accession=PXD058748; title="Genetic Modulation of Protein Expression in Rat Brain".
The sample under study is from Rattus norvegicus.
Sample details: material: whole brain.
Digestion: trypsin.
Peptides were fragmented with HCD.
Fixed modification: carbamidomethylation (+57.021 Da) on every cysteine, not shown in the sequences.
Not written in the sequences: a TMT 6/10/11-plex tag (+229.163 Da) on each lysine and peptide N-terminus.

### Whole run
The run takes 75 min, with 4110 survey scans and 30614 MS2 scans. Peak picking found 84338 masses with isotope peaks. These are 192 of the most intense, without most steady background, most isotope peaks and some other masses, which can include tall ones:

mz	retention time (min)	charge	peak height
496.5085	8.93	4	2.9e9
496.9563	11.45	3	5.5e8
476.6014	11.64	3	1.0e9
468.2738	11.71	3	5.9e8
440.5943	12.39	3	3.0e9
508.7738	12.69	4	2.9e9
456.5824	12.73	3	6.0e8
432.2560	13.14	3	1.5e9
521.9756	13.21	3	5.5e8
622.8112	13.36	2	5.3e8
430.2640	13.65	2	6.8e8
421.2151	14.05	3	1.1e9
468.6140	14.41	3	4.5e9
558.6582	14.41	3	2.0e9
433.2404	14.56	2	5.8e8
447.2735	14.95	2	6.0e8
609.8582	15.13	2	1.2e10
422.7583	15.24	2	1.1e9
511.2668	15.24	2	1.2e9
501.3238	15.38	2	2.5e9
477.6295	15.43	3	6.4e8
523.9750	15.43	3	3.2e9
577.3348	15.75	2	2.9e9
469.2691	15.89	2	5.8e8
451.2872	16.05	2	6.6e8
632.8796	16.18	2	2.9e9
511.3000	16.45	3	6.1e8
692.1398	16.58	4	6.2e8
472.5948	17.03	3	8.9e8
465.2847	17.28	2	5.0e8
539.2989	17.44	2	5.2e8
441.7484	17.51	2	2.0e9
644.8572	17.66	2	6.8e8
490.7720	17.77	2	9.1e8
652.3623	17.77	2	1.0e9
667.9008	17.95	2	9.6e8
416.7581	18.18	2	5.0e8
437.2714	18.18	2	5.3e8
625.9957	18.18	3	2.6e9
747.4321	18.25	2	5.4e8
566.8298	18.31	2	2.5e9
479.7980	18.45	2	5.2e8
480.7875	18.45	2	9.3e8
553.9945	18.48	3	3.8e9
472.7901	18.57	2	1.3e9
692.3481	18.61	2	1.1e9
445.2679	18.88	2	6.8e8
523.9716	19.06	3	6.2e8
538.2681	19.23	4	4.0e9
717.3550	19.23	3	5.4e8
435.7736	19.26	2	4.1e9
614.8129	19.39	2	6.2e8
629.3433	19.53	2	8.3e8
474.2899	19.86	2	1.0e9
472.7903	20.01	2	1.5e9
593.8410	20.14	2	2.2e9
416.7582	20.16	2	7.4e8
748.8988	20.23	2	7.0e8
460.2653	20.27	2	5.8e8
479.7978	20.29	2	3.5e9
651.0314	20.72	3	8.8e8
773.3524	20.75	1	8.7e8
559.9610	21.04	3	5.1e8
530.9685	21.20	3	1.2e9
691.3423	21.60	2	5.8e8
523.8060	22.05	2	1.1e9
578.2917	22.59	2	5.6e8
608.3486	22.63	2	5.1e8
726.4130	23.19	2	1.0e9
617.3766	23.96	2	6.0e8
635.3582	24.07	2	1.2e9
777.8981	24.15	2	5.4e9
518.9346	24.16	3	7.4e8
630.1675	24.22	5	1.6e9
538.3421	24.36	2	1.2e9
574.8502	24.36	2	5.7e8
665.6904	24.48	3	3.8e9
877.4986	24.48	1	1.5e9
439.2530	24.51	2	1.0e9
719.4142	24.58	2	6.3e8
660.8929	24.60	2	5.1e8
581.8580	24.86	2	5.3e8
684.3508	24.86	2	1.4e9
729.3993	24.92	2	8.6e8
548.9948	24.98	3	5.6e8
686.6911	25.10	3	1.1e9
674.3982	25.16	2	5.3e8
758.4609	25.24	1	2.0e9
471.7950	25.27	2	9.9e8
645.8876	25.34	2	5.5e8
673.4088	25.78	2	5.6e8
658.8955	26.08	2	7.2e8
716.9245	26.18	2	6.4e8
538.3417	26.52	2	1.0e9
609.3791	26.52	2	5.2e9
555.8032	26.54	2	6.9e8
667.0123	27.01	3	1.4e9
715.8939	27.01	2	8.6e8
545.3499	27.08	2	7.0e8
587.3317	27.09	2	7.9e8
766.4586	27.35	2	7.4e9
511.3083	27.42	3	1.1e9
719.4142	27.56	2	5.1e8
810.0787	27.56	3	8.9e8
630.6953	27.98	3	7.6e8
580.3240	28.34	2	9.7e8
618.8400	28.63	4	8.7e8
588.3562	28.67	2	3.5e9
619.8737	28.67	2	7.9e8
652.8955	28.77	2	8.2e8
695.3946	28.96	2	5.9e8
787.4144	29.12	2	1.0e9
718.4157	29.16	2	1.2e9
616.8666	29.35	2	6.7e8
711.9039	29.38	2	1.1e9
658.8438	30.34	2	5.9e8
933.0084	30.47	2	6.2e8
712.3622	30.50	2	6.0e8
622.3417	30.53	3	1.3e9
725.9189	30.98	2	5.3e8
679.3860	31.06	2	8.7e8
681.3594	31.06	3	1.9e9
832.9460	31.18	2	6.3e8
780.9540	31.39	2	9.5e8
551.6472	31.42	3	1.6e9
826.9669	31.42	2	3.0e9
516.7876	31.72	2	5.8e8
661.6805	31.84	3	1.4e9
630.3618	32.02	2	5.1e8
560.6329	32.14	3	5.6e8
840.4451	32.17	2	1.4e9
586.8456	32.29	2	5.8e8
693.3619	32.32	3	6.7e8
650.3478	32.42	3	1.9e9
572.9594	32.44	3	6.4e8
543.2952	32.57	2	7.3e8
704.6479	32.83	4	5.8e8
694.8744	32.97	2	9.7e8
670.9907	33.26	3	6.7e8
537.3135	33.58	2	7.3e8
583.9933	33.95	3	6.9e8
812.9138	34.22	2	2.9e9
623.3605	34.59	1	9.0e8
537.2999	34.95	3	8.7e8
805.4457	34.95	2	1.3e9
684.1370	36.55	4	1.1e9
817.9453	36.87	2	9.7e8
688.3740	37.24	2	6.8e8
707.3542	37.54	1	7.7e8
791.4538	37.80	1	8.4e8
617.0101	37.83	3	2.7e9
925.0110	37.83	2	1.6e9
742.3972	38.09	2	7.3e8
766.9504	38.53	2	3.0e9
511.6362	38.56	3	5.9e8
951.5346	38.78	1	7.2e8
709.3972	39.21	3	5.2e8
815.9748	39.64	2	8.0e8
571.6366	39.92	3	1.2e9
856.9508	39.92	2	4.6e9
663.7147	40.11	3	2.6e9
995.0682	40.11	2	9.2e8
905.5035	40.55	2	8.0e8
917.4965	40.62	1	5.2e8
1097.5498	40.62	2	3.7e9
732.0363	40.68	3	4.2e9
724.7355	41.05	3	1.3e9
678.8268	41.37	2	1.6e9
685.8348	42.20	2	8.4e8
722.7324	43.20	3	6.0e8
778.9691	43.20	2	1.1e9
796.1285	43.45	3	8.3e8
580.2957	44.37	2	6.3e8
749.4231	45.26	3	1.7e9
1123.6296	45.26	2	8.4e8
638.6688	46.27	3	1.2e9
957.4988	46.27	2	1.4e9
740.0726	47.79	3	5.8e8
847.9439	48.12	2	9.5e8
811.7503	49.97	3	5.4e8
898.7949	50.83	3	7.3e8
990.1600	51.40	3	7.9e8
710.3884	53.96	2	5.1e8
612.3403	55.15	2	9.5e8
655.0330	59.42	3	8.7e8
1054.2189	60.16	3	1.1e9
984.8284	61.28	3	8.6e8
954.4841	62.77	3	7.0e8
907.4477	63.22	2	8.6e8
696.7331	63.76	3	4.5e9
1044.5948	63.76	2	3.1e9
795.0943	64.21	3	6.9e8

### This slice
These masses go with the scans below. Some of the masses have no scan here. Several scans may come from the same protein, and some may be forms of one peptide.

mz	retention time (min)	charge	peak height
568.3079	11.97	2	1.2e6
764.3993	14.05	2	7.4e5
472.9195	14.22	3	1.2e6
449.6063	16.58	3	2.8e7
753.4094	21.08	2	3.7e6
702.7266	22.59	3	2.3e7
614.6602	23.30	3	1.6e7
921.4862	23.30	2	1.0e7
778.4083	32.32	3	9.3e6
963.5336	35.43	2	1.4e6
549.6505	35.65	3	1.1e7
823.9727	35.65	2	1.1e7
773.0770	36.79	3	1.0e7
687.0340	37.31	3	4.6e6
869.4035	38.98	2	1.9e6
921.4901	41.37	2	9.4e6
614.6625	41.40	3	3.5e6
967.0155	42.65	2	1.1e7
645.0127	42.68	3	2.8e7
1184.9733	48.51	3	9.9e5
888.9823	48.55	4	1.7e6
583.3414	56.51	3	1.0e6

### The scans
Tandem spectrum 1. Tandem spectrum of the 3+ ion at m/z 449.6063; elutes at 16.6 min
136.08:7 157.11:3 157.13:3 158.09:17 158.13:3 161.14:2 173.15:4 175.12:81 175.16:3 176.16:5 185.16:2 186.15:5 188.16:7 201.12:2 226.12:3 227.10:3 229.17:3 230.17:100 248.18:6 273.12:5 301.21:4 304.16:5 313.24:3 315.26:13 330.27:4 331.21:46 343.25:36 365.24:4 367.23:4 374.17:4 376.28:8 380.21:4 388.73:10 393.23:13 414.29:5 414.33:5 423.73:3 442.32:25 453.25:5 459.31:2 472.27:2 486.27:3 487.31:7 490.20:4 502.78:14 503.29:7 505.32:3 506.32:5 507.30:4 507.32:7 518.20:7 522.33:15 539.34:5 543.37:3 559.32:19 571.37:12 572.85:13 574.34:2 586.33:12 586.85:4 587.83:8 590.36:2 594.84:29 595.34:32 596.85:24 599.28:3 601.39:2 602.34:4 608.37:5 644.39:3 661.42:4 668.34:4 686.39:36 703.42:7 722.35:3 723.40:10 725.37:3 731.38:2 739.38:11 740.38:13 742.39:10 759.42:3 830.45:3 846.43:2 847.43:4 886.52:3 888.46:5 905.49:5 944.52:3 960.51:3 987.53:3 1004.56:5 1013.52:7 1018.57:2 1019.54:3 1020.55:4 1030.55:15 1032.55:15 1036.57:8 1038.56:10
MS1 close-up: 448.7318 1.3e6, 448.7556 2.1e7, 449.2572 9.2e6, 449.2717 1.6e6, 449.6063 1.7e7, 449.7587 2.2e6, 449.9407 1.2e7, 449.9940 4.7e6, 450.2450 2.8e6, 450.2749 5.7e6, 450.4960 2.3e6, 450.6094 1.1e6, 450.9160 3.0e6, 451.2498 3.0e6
What each peak is:
y1 +R 175.12
y2 +E 304.16
y3 +K 661.42
y3^2 331.21
y4^2 +D 388.73
y5 +E 905.49
y5^2 453.25
y6 +V 1004.56
y6^2 502.78
b1 +L 343.25
b2 +V 442.32
b3 +E 571.37
b4 +D 686.39
b5^2 +K 522.33
b6^2 +E 586.85
y1-H2O 157.11
y1-NH3 158.09
y3-NH3 644.39
y4-NH3 759.42
y4-NH3^2 380.21
y5-NH3 888.46
y6-NH3 987.53
a1 315.26
a2 414.33
a3 543.37
internal-EDK 602.34
internal-EDKE 731.38
cleaved tag 230.17
Plausible peptides:
#1 LVEDKER (confidence 0.99)

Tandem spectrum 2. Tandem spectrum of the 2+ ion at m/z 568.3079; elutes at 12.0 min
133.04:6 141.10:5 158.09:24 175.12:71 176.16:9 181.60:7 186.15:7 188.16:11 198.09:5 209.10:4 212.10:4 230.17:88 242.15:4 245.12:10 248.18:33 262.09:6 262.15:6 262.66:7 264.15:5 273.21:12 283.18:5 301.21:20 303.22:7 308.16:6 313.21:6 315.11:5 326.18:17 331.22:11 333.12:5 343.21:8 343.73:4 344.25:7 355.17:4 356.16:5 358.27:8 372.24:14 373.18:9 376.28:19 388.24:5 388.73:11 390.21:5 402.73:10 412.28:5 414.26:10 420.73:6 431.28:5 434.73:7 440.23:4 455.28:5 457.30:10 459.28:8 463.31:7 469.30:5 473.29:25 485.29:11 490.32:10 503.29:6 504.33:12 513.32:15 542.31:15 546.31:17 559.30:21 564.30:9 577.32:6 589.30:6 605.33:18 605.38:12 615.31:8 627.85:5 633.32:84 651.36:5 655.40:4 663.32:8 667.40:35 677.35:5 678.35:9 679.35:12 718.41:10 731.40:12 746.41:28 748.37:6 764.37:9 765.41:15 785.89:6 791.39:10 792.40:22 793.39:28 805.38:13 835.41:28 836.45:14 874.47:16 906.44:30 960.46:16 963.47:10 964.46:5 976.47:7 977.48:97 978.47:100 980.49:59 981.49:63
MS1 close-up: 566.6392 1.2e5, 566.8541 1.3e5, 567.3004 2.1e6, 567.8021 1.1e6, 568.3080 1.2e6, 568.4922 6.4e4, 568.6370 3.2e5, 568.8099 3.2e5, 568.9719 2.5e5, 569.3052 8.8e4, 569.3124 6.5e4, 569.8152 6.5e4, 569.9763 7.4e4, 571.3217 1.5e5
What each peak is:
y1 +R 175.12
y2 +S 262.15
y3 +Q 390.21
y4 +I 503.29
y5 +C 663.32
y6 +T 764.37
y7 +A 835.41
b1 +A 301.21
b2 +A 372.24
b3 +T 473.29
b4 +C 633.32
b5 +I 746.41
b6 +Q 874.47
y1-NH3 158.09
y2-NH3 245.12
y3-NH3 373.18
b3-H2O 455.28
b4-H2O 615.31
a1 273.21
a2 344.25
a4 605.33
a5 718.41
p-H2O^2 559.30
internal-ATC-H2O 315.11
internal-ATC 333.12
Imm-C(cam) 133.04
cleaved tag 230.17
Plausible peptides:
#1 AATCIQSR (confidence 0.99)

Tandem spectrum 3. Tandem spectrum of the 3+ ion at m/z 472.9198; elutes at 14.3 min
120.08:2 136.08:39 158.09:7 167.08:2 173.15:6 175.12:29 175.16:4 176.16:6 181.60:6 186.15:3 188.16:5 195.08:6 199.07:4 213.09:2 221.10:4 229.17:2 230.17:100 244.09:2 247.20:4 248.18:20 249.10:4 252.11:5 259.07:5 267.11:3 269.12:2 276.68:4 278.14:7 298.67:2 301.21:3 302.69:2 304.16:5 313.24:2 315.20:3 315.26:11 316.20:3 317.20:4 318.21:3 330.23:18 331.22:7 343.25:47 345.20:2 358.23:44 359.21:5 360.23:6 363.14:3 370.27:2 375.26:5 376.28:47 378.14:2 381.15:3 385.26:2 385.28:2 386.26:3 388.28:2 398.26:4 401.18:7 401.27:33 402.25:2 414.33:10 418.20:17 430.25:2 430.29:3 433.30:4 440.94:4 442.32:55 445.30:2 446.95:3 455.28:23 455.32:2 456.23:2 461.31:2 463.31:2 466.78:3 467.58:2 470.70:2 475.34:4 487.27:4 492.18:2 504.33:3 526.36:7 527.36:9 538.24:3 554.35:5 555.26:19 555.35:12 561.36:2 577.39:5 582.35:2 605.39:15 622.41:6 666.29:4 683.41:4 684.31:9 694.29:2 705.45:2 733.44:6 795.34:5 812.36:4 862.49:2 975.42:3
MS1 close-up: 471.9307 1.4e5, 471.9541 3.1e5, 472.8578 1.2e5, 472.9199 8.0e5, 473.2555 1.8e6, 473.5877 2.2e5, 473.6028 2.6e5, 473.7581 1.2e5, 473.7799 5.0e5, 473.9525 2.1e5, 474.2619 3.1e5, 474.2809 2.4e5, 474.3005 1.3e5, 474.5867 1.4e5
What each peak is:
y1 +R 175.12
y2 +E 304.16
y3 +N 418.20
y4 +H 555.26
y4^2 278.14
y5 +E 684.31
y6 +Q 812.36
y7 +Y 975.42
b1 +L 343.25
b2 +V 442.32
b3 +Y 605.39
b4 +Q 733.44
b5 +E 862.49
y1-NH3 158.09
y3-NH3 401.18
y4-NH3 538.24
y5-H2O 666.29
y6-NH3 795.34
a1 315.26
a2 414.33
a3 577.39
a4 705.45
internal-EHN-H2O 363.14
internal-EHN 381.15
Imm-Y 136.08
cleaved tag 230.17
Plausible peptides:
#1 LVYQEHNER (confidence 0.99)

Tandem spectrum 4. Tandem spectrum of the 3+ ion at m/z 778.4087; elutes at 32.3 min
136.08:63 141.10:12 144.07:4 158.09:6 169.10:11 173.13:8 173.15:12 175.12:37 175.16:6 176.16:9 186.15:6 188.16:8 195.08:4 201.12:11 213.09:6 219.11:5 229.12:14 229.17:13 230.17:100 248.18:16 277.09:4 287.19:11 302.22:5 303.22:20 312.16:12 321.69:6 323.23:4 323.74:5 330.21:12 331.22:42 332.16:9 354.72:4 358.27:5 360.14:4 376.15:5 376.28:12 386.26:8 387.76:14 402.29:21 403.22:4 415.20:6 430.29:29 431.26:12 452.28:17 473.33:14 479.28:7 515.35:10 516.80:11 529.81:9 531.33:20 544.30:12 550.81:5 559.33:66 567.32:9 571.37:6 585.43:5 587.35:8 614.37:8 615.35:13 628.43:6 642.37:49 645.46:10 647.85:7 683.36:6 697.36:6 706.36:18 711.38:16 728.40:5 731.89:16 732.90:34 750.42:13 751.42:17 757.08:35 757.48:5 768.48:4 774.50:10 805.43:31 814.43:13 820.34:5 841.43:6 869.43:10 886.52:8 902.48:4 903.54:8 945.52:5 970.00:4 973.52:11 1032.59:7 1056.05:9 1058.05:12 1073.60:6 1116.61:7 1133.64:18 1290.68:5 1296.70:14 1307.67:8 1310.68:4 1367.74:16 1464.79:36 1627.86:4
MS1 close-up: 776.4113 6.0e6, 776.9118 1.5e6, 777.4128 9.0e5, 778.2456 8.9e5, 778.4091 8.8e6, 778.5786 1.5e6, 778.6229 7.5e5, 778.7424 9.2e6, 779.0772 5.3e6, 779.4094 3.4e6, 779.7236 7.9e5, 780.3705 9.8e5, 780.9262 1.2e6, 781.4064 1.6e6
What each peak is:
y1 +R 175.12
y3 +LK 645.46
y3^2 323.23
y4 +E 774.50
y4^2 387.76
y5 +E 903.54
y5^2 452.28
y6 +E 1032.59
y6^2 516.80
y7 +T 1133.64
y7^2 567.32
y8 +Y 1296.70
y9 +A 1367.74
y10 +P 1464.79
y10^2 732.90
y11 +Y 1627.86
y11^2 814.43
b1 +T 331.22
b2 +V 430.29
b3 +E 559.33
b4 +M[+15.9949] 706.36
b5 +Y 869.43
y1-NH3 158.09
y2-NH3 515.35
y3-NH3 628.43
y4-NH3 757.48
y5-NH3 886.52
y7-NH3 1116.61
y11-H2O^2 805.43
b4-CH4SO 642.37
b6-CH4SO 902.48
b7-CH4SO 973.52
a1 303.22
a2 402.29
a3 531.33
a5 841.43
p-CH4SO^3 757.08
internal-PA-CO 141.10
internal-PA 169.10
internal-VE-CO 201.12
internal-VE 229.12
internal-EM[+15.9949] 277.09
internal-YPA 332.16
internal-TEE 360.14
Imm-Y 136.08
cleaved tag 230.17
Plausible peptides:
#1 TVEM[+15.9949]YPAYTEEELKR (confidence 0.99)

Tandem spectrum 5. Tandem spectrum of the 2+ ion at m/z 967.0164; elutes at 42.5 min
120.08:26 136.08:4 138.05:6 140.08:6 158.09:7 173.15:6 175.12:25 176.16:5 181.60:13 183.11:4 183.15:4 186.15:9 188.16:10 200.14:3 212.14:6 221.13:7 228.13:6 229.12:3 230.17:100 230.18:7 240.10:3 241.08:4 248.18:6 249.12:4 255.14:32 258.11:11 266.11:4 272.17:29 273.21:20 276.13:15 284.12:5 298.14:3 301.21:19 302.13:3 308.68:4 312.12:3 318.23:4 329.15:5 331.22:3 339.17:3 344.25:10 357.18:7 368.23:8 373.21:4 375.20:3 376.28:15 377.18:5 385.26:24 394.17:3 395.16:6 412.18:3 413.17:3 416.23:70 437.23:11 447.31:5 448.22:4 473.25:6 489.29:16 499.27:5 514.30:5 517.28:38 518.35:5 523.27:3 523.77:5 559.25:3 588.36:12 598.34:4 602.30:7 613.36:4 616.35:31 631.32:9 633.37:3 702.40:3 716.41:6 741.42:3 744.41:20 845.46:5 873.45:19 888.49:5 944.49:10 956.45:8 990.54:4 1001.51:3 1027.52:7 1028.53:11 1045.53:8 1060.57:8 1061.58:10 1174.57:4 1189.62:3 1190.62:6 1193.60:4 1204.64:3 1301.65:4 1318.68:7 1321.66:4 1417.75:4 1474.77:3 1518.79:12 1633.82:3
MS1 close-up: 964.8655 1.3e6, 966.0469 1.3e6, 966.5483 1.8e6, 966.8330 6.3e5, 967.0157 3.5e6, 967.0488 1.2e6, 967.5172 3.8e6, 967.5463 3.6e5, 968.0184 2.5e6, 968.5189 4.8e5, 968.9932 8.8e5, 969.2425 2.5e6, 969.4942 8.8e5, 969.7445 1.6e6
What each peak is:
y1 +R 175.12
y2 +P 272.17
y3 +L 385.26
y4 +E 514.30
y5 +V 613.36
y6 +Q 741.42
y7 +F 888.49
y9 +AT 1060.57
y10 +E 1189.62
b1 +A 301.21
b2 +D 416.23
b3 +T 517.28
b4 +V 616.35
b5 +Q 744.41
b6 +E 873.45
b7 +A 944.49
b8 +T 1045.53
y1-NH3 158.09
y2-NH3 255.14
y3-NH3 368.23
b3-H2O 499.27
b4-H2O 598.34
b8-H2O 1027.52
a1 273.21
a3 489.29
a4 588.36
a5 716.41
a6 845.46
internal-VQ-CO 200.14
internal-TF-CO 221.13
internal-VQ 228.13
internal-VE 229.12
internal-QE-H2O 240.10
internal-TF 249.12
internal-QE 258.11
internal-FQ 276.13
internal-EAT-H2O 284.12
internal-EAT 302.13
internal-QEA 329.15
internal-VQE-H2O 339.17
internal-VQE 357.18
internal-FQV 375.20
internal-TFQ 377.18
internal-ATFQ 448.22
Imm-F 120.08
cleaved tag 230.17
y9+i 1061.58
Plausible peptides:
#1 ADTVQEATFQVELPR (confidence 0.99)

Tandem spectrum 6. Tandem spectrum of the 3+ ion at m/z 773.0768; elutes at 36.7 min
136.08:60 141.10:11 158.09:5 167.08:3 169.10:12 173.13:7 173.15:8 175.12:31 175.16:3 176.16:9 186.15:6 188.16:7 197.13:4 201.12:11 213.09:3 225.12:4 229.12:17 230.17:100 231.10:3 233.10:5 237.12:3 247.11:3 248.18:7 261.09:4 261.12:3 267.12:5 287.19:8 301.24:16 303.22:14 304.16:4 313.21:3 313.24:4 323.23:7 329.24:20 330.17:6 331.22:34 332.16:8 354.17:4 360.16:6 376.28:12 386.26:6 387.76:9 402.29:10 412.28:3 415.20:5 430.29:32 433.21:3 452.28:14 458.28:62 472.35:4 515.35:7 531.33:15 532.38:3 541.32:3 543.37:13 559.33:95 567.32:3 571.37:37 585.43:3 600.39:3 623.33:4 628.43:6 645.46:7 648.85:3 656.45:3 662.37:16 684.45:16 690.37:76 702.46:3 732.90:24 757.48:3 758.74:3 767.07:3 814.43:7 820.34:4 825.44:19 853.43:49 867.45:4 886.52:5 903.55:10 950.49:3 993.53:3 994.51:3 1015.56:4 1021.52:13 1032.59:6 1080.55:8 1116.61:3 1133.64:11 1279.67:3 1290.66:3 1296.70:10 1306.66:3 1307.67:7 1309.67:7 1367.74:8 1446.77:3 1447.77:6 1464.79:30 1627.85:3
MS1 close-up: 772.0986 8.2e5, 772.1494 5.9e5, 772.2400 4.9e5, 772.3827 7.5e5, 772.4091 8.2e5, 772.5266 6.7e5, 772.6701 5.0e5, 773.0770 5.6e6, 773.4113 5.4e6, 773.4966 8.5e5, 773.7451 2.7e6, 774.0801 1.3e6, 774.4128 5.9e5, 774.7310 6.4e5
Compared with scan 4, this peptide measures about 16.00 Da lighter. Recurring here: scan 4's y7, y7^2, y8, y9, y10, y10^2, y11 and y11^2. Shifted by that mass: that scan's b4 to 690.37, b5 to 853.43.
What each peak is:
y1 +R 175.12
y2 +K 532.38
y3 +L 645.46
y3^2 323.23
y4^2 +E 387.76
y5 +E 903.55
y5^2 452.28
y6 +E 1032.59
y7 +T 1133.64
y7^2 567.32
y8 +Y 1296.70
y8^2 648.85
y9 +A 1367.74
y10 +P 1464.79
y10^2 732.90
y11 +Y 1627.85
y11^2 814.43
b1 +T 331.22
b2 +V 430.29
b3 +E 559.33
b4 +M 690.37
b5 +Y 853.43
b6 +P 950.49
b7 +A 1021.52
y1-NH3 158.09
y2-NH3 515.35
y3-NH3 628.43
y4-NH3 757.48
y5-NH3 886.52
y6-NH3 1015.56
y7-NH3 1116.61
y8-NH3 1279.67
y10-H2O 1446.77
y10-NH3 1447.77
b2-H2O 412.28
b3-H2O 541.32
a1 303.22
a2 402.29
a3 531.33
a4 662.37
a5 825.44
a7 993.53
p-H2O^3 767.07
internal-PA-CO 141.10
internal-PA 169.10
internal-VE-CO 201.12
internal-TE-H2O 213.09
internal-VE 229.12
internal-TE 231.10
internal-EM-CO 233.10
internal-EM 261.09
internal-YP 261.12
internal-YPA 332.16
internal-VEM 360.16
internal-PAYT 433.21
internal-ELK 600.39
Imm-Y 136.08
cleaved tag 230.17
Plausible peptides:
#1 TVEMYPAYTEEELKR (confidence 0.99)

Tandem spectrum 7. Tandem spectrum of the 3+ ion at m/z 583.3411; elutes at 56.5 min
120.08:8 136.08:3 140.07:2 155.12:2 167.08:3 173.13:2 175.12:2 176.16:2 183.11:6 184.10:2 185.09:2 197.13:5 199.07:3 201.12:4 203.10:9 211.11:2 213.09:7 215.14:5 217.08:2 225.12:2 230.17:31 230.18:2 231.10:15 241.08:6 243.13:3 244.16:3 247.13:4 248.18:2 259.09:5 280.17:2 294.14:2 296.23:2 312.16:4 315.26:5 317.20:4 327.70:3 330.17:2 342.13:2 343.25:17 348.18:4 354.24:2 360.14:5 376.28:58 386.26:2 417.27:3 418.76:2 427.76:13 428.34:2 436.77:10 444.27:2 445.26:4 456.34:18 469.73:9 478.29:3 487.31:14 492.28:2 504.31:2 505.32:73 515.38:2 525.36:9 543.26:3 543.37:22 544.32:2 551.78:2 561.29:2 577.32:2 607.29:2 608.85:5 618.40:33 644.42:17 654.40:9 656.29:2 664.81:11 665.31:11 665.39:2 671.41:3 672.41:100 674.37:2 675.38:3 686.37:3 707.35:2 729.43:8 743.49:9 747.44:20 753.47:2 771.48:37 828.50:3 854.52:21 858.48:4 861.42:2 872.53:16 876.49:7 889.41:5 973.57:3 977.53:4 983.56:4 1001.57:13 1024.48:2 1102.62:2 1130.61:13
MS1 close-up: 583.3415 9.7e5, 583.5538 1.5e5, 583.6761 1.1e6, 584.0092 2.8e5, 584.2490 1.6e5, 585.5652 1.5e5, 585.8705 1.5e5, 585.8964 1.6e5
What each peak is:
y1 +K 376.28
y2 +E 505.32
y3 +L 618.40
y4 +E 747.44
y5 +E 876.49
y6 +T 977.53
b1 +L 343.25
b2 +L 456.34
b3 +S 543.37
b4 +E 672.41
b5 +V 771.48
b6 +T 872.53
b7 +E 1001.57
b8 +E 1130.61
y2-H2O 487.31
y2-H2O^2 244.16
y4-H2O 729.43
y5-H2O 858.48
b3-H2O 525.36
b4-H2O 654.40
b5-H2O 753.47
b6-H2O 854.52
b7-H2O 983.56
a1 315.26
a2 428.34
a3 515.38
a4 644.42
a5 743.49
a7 973.57
a8 1102.62
internal-LS-CO 173.13
internal-LS-H2O 183.11
internal-SE-H2O 199.07
internal-LS 201.12
internal-TE-CO 203.10
internal-TE-H2O 213.09
internal-EL-CO 215.14
internal-SE 217.08
internal-EL-H2O 225.12
internal-TE 231.10
internal-EE-H2O 241.08
internal-EL 243.13
internal-EE 259.09
internal-LSE-H2O 312.16
internal-LSE 330.17
internal-TEE-H2O 342.13
internal-TEE 360.14
cleaved tag 230.17
Plausible peptides:
#1 LLSEVTEELEK (confidence 0.99)

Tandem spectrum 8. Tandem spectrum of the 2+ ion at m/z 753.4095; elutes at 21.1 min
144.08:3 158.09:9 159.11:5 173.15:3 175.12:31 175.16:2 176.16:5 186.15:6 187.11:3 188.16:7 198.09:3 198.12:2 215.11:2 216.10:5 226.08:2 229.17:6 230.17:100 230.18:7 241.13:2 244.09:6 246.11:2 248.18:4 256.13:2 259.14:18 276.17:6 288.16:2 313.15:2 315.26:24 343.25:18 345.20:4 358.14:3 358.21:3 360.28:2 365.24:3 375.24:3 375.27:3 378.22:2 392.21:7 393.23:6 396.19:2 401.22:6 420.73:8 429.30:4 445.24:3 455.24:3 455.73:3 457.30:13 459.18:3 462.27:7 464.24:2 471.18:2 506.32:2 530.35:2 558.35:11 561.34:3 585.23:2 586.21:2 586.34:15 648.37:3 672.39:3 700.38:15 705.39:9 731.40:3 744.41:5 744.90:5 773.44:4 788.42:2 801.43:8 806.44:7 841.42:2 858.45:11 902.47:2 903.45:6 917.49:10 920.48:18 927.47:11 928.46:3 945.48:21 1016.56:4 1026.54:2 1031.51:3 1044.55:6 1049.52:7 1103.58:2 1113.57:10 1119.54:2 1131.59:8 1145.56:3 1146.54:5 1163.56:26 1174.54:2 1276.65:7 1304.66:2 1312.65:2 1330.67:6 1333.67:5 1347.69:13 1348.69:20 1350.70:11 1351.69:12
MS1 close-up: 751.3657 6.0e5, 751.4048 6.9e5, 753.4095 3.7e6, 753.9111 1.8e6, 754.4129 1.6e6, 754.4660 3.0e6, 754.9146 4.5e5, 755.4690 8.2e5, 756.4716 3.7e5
What each peak is:
y1 +R 175.12
y2 +T 276.17
y3 +V 375.24
y4 +S 462.27
y5 +V 561.34
y6 +S 648.37
y7 +G 705.39
y8 +T 806.44
y9 +N 920.48
y10 +E 1049.52
y11 +N 1163.56
b1 +I 343.25
b2 +N 457.30
b3 +E 586.34
b4 +N 700.38
b5 +T 801.43
b6 +G 858.45
b7 +S 945.48
b8 +V 1044.55
b9 +S 1131.59
y1-NH3 158.09
y2-NH3 259.14
y3-NH3 358.21
y4-NH3 445.24
y8-H2O 788.42
y9-H2O 902.47
y9-NH3 903.45
y10-H2O 1031.51
y11-H2O 1145.56
y11-NH3 1146.54
b6-NH3 841.42
b7-H2O 927.47
b7-NH3 928.46
b8-H2O 1026.54
b9-H2O 1113.57
a1 315.26
a2 429.30
a3 558.35
a4 672.39
a5 773.44
a7 917.49
a8 1016.56
a9 1103.58
p-H2O^2 744.41
p-NH3^2 744.90
internal-SV-CO 159.11
internal-SV 187.11
internal-NT-H2O 198.09
internal-NT 216.10
internal-NE-H2O 226.08
internal-NE 244.09
internal-TGS 246.11
internal-SVT 288.16
internal-NEN 358.14
internal-NENT 459.18
cleaved tag 230.17
Plausible peptides:
#1 INENTGSVSVTR (confidence 0.99)

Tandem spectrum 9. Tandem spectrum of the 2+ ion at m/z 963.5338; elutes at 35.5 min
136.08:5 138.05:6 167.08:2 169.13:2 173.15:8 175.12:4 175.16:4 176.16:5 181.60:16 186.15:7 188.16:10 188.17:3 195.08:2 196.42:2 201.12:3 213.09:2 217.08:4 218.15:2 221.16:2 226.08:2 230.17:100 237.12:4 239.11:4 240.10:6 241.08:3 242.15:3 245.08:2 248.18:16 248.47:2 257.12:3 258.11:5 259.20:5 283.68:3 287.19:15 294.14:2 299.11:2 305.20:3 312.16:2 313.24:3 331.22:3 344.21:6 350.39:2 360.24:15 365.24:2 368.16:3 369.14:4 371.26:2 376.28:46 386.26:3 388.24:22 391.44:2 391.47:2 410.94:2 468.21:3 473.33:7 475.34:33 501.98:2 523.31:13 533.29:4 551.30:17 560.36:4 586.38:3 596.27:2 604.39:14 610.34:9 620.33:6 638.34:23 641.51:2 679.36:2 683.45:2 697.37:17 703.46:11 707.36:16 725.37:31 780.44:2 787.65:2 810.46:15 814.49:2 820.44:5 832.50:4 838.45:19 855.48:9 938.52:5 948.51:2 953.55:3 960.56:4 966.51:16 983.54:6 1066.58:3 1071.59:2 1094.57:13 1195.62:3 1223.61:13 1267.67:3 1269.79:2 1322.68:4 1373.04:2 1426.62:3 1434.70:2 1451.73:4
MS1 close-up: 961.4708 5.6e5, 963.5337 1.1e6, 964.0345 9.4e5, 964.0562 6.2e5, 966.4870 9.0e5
What each peak is:
y1 +K 376.28
y2 +V 475.34
y3 +E 604.39
y4 +V 703.46
y5 +E 832.50
y6 +Q 960.56
y12^2 820.44
b1 +G 287.19
b2 +T 388.24
b3 +Y 551.30
b4 +S 638.34
b5 +S 725.37
b6 +L 838.45
b7 +Q 966.51
b8 +Q 1094.57
b9 +E 1223.61
b10 +V 1322.68
b11 +E 1451.73
y3-H2O 586.38
y5-H2O 814.49
y7-NH3 1071.59
b3-H2O 533.29
b4-H2O 620.33
b5-H2O 707.36
b7-H2O 948.51
b11-NH3 1434.70
a1 259.20
a2 360.24
a3 523.31
a4 610.34
a5 697.37
a6 810.46
a7 938.52
a8 1066.58
a9 1195.62
internal-SL 201.12
internal-QE-H2O 240.10
internal-LQ 242.15
internal-QQ 257.12
internal-QE 258.11
Imm-Y 136.08
cleaved tag 230.17
Plausible peptides:
#1 GTYSSLQQEVEVK (confidence 0.99)

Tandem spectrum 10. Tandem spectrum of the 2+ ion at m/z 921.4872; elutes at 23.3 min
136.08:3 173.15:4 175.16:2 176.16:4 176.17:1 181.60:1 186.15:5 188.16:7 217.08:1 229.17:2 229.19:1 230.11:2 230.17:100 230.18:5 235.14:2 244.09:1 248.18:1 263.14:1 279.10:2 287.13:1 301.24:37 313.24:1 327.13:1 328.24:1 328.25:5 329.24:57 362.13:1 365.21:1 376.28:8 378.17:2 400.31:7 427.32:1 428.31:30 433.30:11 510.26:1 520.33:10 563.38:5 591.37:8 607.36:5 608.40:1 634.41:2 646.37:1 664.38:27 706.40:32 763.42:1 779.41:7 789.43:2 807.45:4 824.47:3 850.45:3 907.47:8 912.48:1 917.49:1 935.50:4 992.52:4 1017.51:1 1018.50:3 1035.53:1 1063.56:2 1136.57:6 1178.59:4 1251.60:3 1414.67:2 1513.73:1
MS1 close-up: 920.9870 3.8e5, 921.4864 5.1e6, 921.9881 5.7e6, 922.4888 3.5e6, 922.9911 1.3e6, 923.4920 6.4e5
What each peak is:
y1 +K 376.28
y2 +G 433.30
y3 +S 520.33
y4 +S 607.36
y5 +G 664.38
y6 +D 779.41
y7 +A 850.45
y8 +G 907.47
y9 +Q 1035.53
y10 +T 1136.57
y11 +D 1251.60
y12 +Y 1414.67
y13 +V 1513.73
b1 +V 329.24
b2 +V 428.31
b3 +Y 591.37
b4 +D 706.40
b5 +T 807.45
b6 +Q 935.50
b7 +G 992.52
b8 +A 1063.56
b9 +D 1178.59
y5-H2O 646.37
y9-H2O 1017.51
y9-NH3 1018.50
b5-H2O 789.43
b6-H2O 917.49
a1 301.24
a2 400.31
a3 563.38
p-H2O^2 912.48
internal-DT 217.08
internal-TQ 230.11
internal-VY-CO 235.14
internal-GAD 244.09
internal-VY 263.14
internal-YD 279.10
internal-TQG 287.13
internal-VYD 378.17
Imm-Y 136.08
cleaved tag 230.17
Plausible peptides:
#1 VVYDTQGADGSSGK (confidence 0.99)

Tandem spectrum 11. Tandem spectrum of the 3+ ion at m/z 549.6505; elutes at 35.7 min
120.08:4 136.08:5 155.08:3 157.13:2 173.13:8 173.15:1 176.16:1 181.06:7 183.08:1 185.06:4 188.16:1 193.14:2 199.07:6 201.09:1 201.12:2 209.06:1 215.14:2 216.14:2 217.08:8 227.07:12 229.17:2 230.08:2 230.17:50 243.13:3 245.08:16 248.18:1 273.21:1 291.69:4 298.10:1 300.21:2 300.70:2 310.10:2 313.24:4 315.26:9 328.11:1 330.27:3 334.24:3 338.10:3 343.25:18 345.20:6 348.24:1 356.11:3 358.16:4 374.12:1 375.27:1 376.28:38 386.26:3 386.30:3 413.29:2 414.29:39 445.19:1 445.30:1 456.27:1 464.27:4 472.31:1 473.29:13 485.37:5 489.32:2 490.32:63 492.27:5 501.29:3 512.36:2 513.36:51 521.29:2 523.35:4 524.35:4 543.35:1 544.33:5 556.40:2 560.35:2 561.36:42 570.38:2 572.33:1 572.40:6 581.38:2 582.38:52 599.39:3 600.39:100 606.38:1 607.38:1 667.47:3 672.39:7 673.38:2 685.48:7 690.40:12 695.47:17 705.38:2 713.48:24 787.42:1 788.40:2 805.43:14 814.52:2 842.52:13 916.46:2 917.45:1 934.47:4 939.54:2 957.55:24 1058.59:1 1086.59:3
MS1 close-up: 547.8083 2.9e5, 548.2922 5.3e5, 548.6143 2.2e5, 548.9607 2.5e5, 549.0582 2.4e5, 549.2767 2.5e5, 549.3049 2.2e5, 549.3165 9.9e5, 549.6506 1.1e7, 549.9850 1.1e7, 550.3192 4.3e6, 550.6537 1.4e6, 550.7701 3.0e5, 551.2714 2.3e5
What each peak is:
y1 +K 376.28
y2 +N 490.32
y3 +A 561.36
y4 +E 690.40
y5 +D 805.43
y6 +E 934.47
b1 +I 343.25
b2 +A 414.29
b3 +V 513.36
b4 +S 600.39
b5 +I 713.48
b6 +E 842.52
b7 +D 957.55
b8 +E 1086.59
y2-H2O 472.31
y2-NH3 473.29
y3-H2O 543.35
y3-NH3 544.33
y4-H2O 672.39
y4-NH3 673.38
y5-H2O 787.42
y5-NH3 788.40
y6-H2O 916.46
y6-NH3 917.45
b4-H2O 582.38
b5-H2O 695.47
b7-H2O 939.54
a1 315.26
a2 386.30
a3 485.37
a4 572.40
a5 685.48
a6 814.52
a8 1058.59
internal-SI-CO 173.13
internal-EA-H2O 183.08
internal-EA 201.09
internal-SI 201.12
internal-IE-CO 215.14
internal-ED-CO 217.08
internal-ED-H2O 227.07
internal-IE 243.13
internal-ED 245.08
internal-EDE-H2O 356.11
internal-IED 358.16
internal-EDE 374.12
internal-SIED 445.19
cleaved tag 230.17
Plausible peptides:
#1 IAVSIEDEANK (confidence 0.99)

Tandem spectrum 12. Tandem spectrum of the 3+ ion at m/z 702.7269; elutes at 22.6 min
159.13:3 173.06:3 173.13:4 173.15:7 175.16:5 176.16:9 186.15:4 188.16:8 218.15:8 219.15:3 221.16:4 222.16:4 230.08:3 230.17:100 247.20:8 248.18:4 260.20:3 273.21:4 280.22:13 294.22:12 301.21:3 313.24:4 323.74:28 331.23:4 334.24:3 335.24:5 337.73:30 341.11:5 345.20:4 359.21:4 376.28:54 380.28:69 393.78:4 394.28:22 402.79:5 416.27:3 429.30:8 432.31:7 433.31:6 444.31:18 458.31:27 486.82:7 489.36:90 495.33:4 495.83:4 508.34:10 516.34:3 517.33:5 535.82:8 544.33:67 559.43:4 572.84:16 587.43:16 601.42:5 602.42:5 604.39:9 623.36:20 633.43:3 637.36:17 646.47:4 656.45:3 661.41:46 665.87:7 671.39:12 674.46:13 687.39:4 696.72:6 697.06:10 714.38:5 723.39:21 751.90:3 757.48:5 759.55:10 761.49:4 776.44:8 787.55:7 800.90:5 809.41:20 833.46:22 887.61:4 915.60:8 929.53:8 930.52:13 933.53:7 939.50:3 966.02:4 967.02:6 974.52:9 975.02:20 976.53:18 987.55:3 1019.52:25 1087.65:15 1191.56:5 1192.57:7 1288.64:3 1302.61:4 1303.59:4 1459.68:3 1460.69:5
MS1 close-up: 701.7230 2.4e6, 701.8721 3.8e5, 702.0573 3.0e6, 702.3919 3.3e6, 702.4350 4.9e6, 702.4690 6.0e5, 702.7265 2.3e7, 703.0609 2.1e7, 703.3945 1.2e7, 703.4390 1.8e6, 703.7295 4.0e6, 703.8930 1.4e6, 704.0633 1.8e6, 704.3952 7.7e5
What each peak is:
y1 +K 376.28
y2 +L 489.36
y3 +D 604.39
y4 +G 661.41
y5 +D 776.44
y6 +G 833.46
y8 +GE 1019.52
y10 +GD 1191.56
b1 +K 587.43
b1^2 294.22
b2 +S 674.46
b2^2 337.73
b3 +I 787.55
b3^2 394.28
b4 +Q 915.60
b4^2 458.31
b5^2 +G 486.82
b6 +D 1087.65
b6^2 544.33
b7^2 +G 572.84
b8^2 +E 637.36
b9^2 +G 665.87
b10^2 +D 723.39
b11^2 +G 751.90
b12^2 +D 809.41
y11-NH3 1302.61
b2-H2O 656.45
b6-NH3^2 535.82
b10-H2O^2 714.38
a1 559.43
a2 646.47
a3 759.55
a4 887.61
p-H2O^3 696.72
p-NH3^3 697.06
internal-GD 173.06
internal-GDG 230.08
cleaved tag 230.17
y10+i 1192.57
Plausible peptides:
#1 KSIQGDGEGDGDLK (confidence 0.99)

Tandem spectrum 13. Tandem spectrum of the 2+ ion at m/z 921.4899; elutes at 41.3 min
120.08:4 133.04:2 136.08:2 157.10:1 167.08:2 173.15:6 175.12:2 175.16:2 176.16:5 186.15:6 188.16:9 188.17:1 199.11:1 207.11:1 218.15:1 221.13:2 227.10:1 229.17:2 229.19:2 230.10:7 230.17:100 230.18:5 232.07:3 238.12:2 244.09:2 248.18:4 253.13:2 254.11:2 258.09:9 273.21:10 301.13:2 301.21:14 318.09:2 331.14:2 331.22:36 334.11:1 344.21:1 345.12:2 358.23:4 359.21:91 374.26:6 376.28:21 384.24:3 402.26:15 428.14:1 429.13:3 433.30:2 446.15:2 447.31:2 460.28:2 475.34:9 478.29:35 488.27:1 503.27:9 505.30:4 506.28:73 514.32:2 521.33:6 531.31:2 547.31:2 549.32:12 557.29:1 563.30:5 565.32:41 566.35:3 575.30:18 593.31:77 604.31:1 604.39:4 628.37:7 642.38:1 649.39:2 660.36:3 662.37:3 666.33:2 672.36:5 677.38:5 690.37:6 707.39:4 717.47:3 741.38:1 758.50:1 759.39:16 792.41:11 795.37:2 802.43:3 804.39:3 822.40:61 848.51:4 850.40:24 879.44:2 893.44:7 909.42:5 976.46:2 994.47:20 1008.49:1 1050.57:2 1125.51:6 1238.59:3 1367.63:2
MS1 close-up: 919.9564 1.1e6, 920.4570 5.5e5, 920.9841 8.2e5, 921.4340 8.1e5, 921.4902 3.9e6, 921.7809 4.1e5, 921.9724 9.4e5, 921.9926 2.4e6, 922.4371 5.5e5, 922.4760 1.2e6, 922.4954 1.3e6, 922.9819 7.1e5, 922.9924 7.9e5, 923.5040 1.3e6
What each peak is:
y1 +K 376.28
y2 +V 475.34
y3 +E 604.39
y4 +L 717.47
y5 +M 848.51
y7 +SD 1050.57
b1 +A 301.21
b2 +T 402.26
b3 +F 549.32
b4 +Q 677.38
b5 +D 792.41
b6 +S 879.44
b7 +D 994.47
b8 +M 1125.51
b9 +L 1238.59
b10 +E 1367.63
b2-H2O 384.24
b3-H2O 531.31
b4-NH3 660.36
b7-H2O 976.46
a1 273.21
a2 374.26
a3 521.33
a4 649.39
Imm-F 120.08
cleaved tag 230.17
Plausible peptides:
#1 ATFQDSDMLEVK (confidence 0.99)

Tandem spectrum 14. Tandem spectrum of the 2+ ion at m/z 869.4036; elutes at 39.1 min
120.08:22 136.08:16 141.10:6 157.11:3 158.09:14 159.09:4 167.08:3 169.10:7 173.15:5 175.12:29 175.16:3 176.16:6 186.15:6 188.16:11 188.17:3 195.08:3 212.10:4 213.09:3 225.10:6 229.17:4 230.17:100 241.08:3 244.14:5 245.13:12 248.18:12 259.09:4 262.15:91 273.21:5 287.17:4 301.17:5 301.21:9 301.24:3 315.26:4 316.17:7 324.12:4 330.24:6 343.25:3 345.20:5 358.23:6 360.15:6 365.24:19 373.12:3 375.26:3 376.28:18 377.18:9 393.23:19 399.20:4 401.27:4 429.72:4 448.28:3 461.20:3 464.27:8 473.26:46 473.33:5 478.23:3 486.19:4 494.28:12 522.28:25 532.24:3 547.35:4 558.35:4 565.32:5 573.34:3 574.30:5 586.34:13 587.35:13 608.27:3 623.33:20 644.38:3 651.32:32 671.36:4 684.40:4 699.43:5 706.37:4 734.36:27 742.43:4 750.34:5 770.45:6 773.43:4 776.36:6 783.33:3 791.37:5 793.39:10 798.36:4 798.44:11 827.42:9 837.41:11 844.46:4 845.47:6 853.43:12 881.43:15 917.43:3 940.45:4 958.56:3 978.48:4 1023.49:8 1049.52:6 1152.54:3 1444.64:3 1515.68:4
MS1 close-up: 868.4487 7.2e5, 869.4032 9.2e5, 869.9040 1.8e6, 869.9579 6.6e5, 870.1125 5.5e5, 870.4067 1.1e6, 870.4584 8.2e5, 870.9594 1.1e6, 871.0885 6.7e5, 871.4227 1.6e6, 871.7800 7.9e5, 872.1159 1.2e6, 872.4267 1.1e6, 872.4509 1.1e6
What each peak is:
y1 +R 175.12
y2 +S 262.15
y3 +D 377.18
y4 +T 478.23
y7 +PAF 793.39
y8 +F 940.45
b1 +Y 393.23
b2 +E 522.28
b3 +E 651.32
b4 +M[+15.9949] 798.36
y1-H2O 157.11
y1-NH3 158.09
y2-H2O 244.14
y2-NH3 245.13
y3-NH3 360.15
y4-NH3 461.20
y5-NH3 608.27
y7-NH3 776.36
y9-CH4SO 1023.49
y10-CH4SO 1152.54
b4-CH4SO 734.36
b5-CH4SO 881.43
b6-CH4SO 978.48
b7-CH4SO 1049.52
a1 365.24
a2 494.28
a3 623.33
p-CH4SO^2 837.41
internal-FPA 316.17
internal-PAFTD 532.24
Imm-F 120.08
Imm-Y 136.08
cleaved tag 230.17
Plausible peptides:
#1 YEEM[+15.9949]FPAFTDSR (confidence 0.99)

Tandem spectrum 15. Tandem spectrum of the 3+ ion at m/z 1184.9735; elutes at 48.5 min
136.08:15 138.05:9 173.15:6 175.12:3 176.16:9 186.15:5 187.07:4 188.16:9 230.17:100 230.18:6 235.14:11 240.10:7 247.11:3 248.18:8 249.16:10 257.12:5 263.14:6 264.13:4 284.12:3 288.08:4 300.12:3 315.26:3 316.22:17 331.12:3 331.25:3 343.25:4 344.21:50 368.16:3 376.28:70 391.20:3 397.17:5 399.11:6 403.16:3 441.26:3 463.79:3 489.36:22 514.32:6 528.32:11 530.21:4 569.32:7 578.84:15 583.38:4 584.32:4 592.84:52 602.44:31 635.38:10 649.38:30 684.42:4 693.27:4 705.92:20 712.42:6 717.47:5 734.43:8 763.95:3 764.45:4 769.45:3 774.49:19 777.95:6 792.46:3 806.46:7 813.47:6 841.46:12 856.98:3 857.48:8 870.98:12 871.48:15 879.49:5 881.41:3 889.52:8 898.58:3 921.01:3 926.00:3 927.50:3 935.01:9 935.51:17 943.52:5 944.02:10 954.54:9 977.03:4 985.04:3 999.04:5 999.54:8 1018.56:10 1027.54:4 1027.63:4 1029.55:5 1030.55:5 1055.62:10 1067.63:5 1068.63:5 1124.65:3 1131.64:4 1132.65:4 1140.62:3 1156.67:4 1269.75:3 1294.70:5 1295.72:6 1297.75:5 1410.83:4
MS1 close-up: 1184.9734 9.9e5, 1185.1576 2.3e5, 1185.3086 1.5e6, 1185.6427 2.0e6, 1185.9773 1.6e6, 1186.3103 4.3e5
What each peak is:
y1 +K 376.28
y2 +I 489.36
y3 +L 602.44
y4 +D 717.47
y5 +G 774.49
y6 +D 889.52
y7 +E 1018.56
y8 +I 1131.64
y9 +Y 1294.70
b1 +N 344.21
b2 +P 441.26
b3 +Q 569.32
b4^2 +K 463.79
b5 +E 1055.62
b5^2 528.32
b6^2 +E 592.84
b7 +I 1297.75
b7^2 649.38
b8 +I 1410.83
b8^2 705.92
b9^2 +G 734.43
b10^2 +S 777.95
b11^2 +G 806.46
b12^2 +E 870.98
b13^2 +Q 935.01
b14^2 +Q 999.04
b6-NH3^2 584.32
b13-H2O^2 926.00
a1 316.22
a5 1027.63
a7 1269.75
internal-GE 187.07
internal-YV-CO 235.14
internal-QQ 257.12
internal-YV 263.14
internal-DGD 288.08
internal-GSGE 331.12
internal-QYV 391.20
internal-PQK 583.38
internal-PQKE 712.42
internal-PQKEE 841.46
internal-PQKEEI 954.54
Imm-Y 136.08
cleaved tag 230.17
b12^2+i 871.48
b13^2+i 935.51
b14^2+i 999.54
y8+i 1132.65
y9+i 1295.72
Plausible peptides:
#1 NPQKEEIIGSGEQQYVYIEDGDLIK (confidence 0.99)

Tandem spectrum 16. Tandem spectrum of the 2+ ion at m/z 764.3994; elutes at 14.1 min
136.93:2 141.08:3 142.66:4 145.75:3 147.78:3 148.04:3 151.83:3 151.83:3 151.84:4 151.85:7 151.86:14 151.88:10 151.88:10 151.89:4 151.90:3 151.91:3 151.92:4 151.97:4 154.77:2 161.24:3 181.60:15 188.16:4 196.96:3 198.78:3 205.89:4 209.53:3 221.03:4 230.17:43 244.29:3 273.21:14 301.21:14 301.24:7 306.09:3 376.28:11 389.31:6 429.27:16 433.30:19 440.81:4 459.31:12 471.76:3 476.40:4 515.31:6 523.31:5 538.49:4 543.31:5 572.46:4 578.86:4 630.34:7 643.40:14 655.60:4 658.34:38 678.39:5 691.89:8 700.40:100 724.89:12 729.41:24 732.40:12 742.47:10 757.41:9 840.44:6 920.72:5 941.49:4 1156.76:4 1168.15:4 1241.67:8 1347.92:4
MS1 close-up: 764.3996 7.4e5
What each peak is:
y1 +K 376.28
y2 +M[+15.9949] 523.31
b1 +A 301.21
b2 +Q 429.27
b3 +N 543.31
b4 +D 658.34
b5 +V 757.41
y2-CH4SO 459.31
b6-CH4SO 840.44
b7-CH4SO 941.49
a1 273.21
a3 515.31
a4 630.34
a5 729.41
p-CH4SO^2 732.40
cleaved tag 230.17
Plausible peptides:
#1 AQNDVM[+15.9949]TM[+15.9949]K (confidence 0.99)

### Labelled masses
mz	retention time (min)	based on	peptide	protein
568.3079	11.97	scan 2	AATCIQSR	Myo9a
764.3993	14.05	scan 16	AQNDVM[+15.9949]TM[+15.9949]K	Bcap29
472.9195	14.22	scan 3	LVYQEHNER	Myo9a
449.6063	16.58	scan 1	LVEDKER	Bcap29
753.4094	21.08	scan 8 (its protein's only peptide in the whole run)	INENTGSVSVTR	Cdh13 (rests on one peptide)
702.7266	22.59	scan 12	KSIQGDGEGDGDLK	Napb
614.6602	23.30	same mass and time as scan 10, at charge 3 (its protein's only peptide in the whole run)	VVYDTQGADGSSGK	Rab27b (rests on one peptide)
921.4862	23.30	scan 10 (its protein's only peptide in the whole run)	VVYDTQGADGSSGK	Rab27b (rests on one peptide)
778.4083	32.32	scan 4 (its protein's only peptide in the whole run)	TVEM[+15.9949]YPAYTEEELKR	Nucb1 (rests on one peptide)
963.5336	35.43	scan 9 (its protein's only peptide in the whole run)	GTYSSLQQEVEVK	Kif3c (rests on one peptide)
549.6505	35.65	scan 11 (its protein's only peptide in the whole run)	IAVSIEDEANK	Fam120a (rests on one peptide)
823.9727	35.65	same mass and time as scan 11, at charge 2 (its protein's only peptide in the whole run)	IAVSIEDEANK	Fam120a (rests on one peptide)
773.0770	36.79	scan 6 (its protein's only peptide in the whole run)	TVEMYPAYTEEELKR	Nucb1 (rests on one peptide)
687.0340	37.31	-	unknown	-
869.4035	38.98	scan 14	YEEM[+15.9949]FPAFTDSR	Napb
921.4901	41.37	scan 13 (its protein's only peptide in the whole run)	ATFQDSDMLEVK	Dhodh (rests on one peptide)
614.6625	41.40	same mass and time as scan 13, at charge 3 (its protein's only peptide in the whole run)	ATFQDSDMLEVK	Dhodh (rests on one peptide)
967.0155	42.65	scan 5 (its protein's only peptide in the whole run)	ADTVQEATFQVELPR	Itih4 (rests on one peptide)
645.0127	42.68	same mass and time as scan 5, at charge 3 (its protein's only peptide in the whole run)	ADTVQEATFQVELPR	Itih4 (rests on one peptide)
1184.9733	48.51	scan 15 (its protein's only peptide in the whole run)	NPQKEEIIGSGEQQYVYIEDGDLIK	Lactb2 (rests on one peptide)
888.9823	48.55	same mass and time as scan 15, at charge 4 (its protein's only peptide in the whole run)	NPQKEEIIGSGEQQYVYIEDGDLIK	Lactb2 (rests on one peptide)
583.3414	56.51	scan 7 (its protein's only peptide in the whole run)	LLSEVTEELEK	Ift57 (rests on one peptide)

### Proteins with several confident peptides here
- Scans 1 and 16: 2 peptides of B-cell receptor-associated protein (Bcap29, Q5XIU4). These scans cover residues 180-186 and 201-209 of its 241 residues.
- Scans 2 and 3: 2 peptides of Unconventional myosin-IXa (Myo9a, Q9Z1N3). These scans cover residues 325-333 and 1119-1126 of its 2626 residues.
- Scans 12 and 14: 2 peptides of Beta-soluble NSF attachment protein (Napb, P85969). These scans cover residues 227-238 and 284-297 of its 297 residues.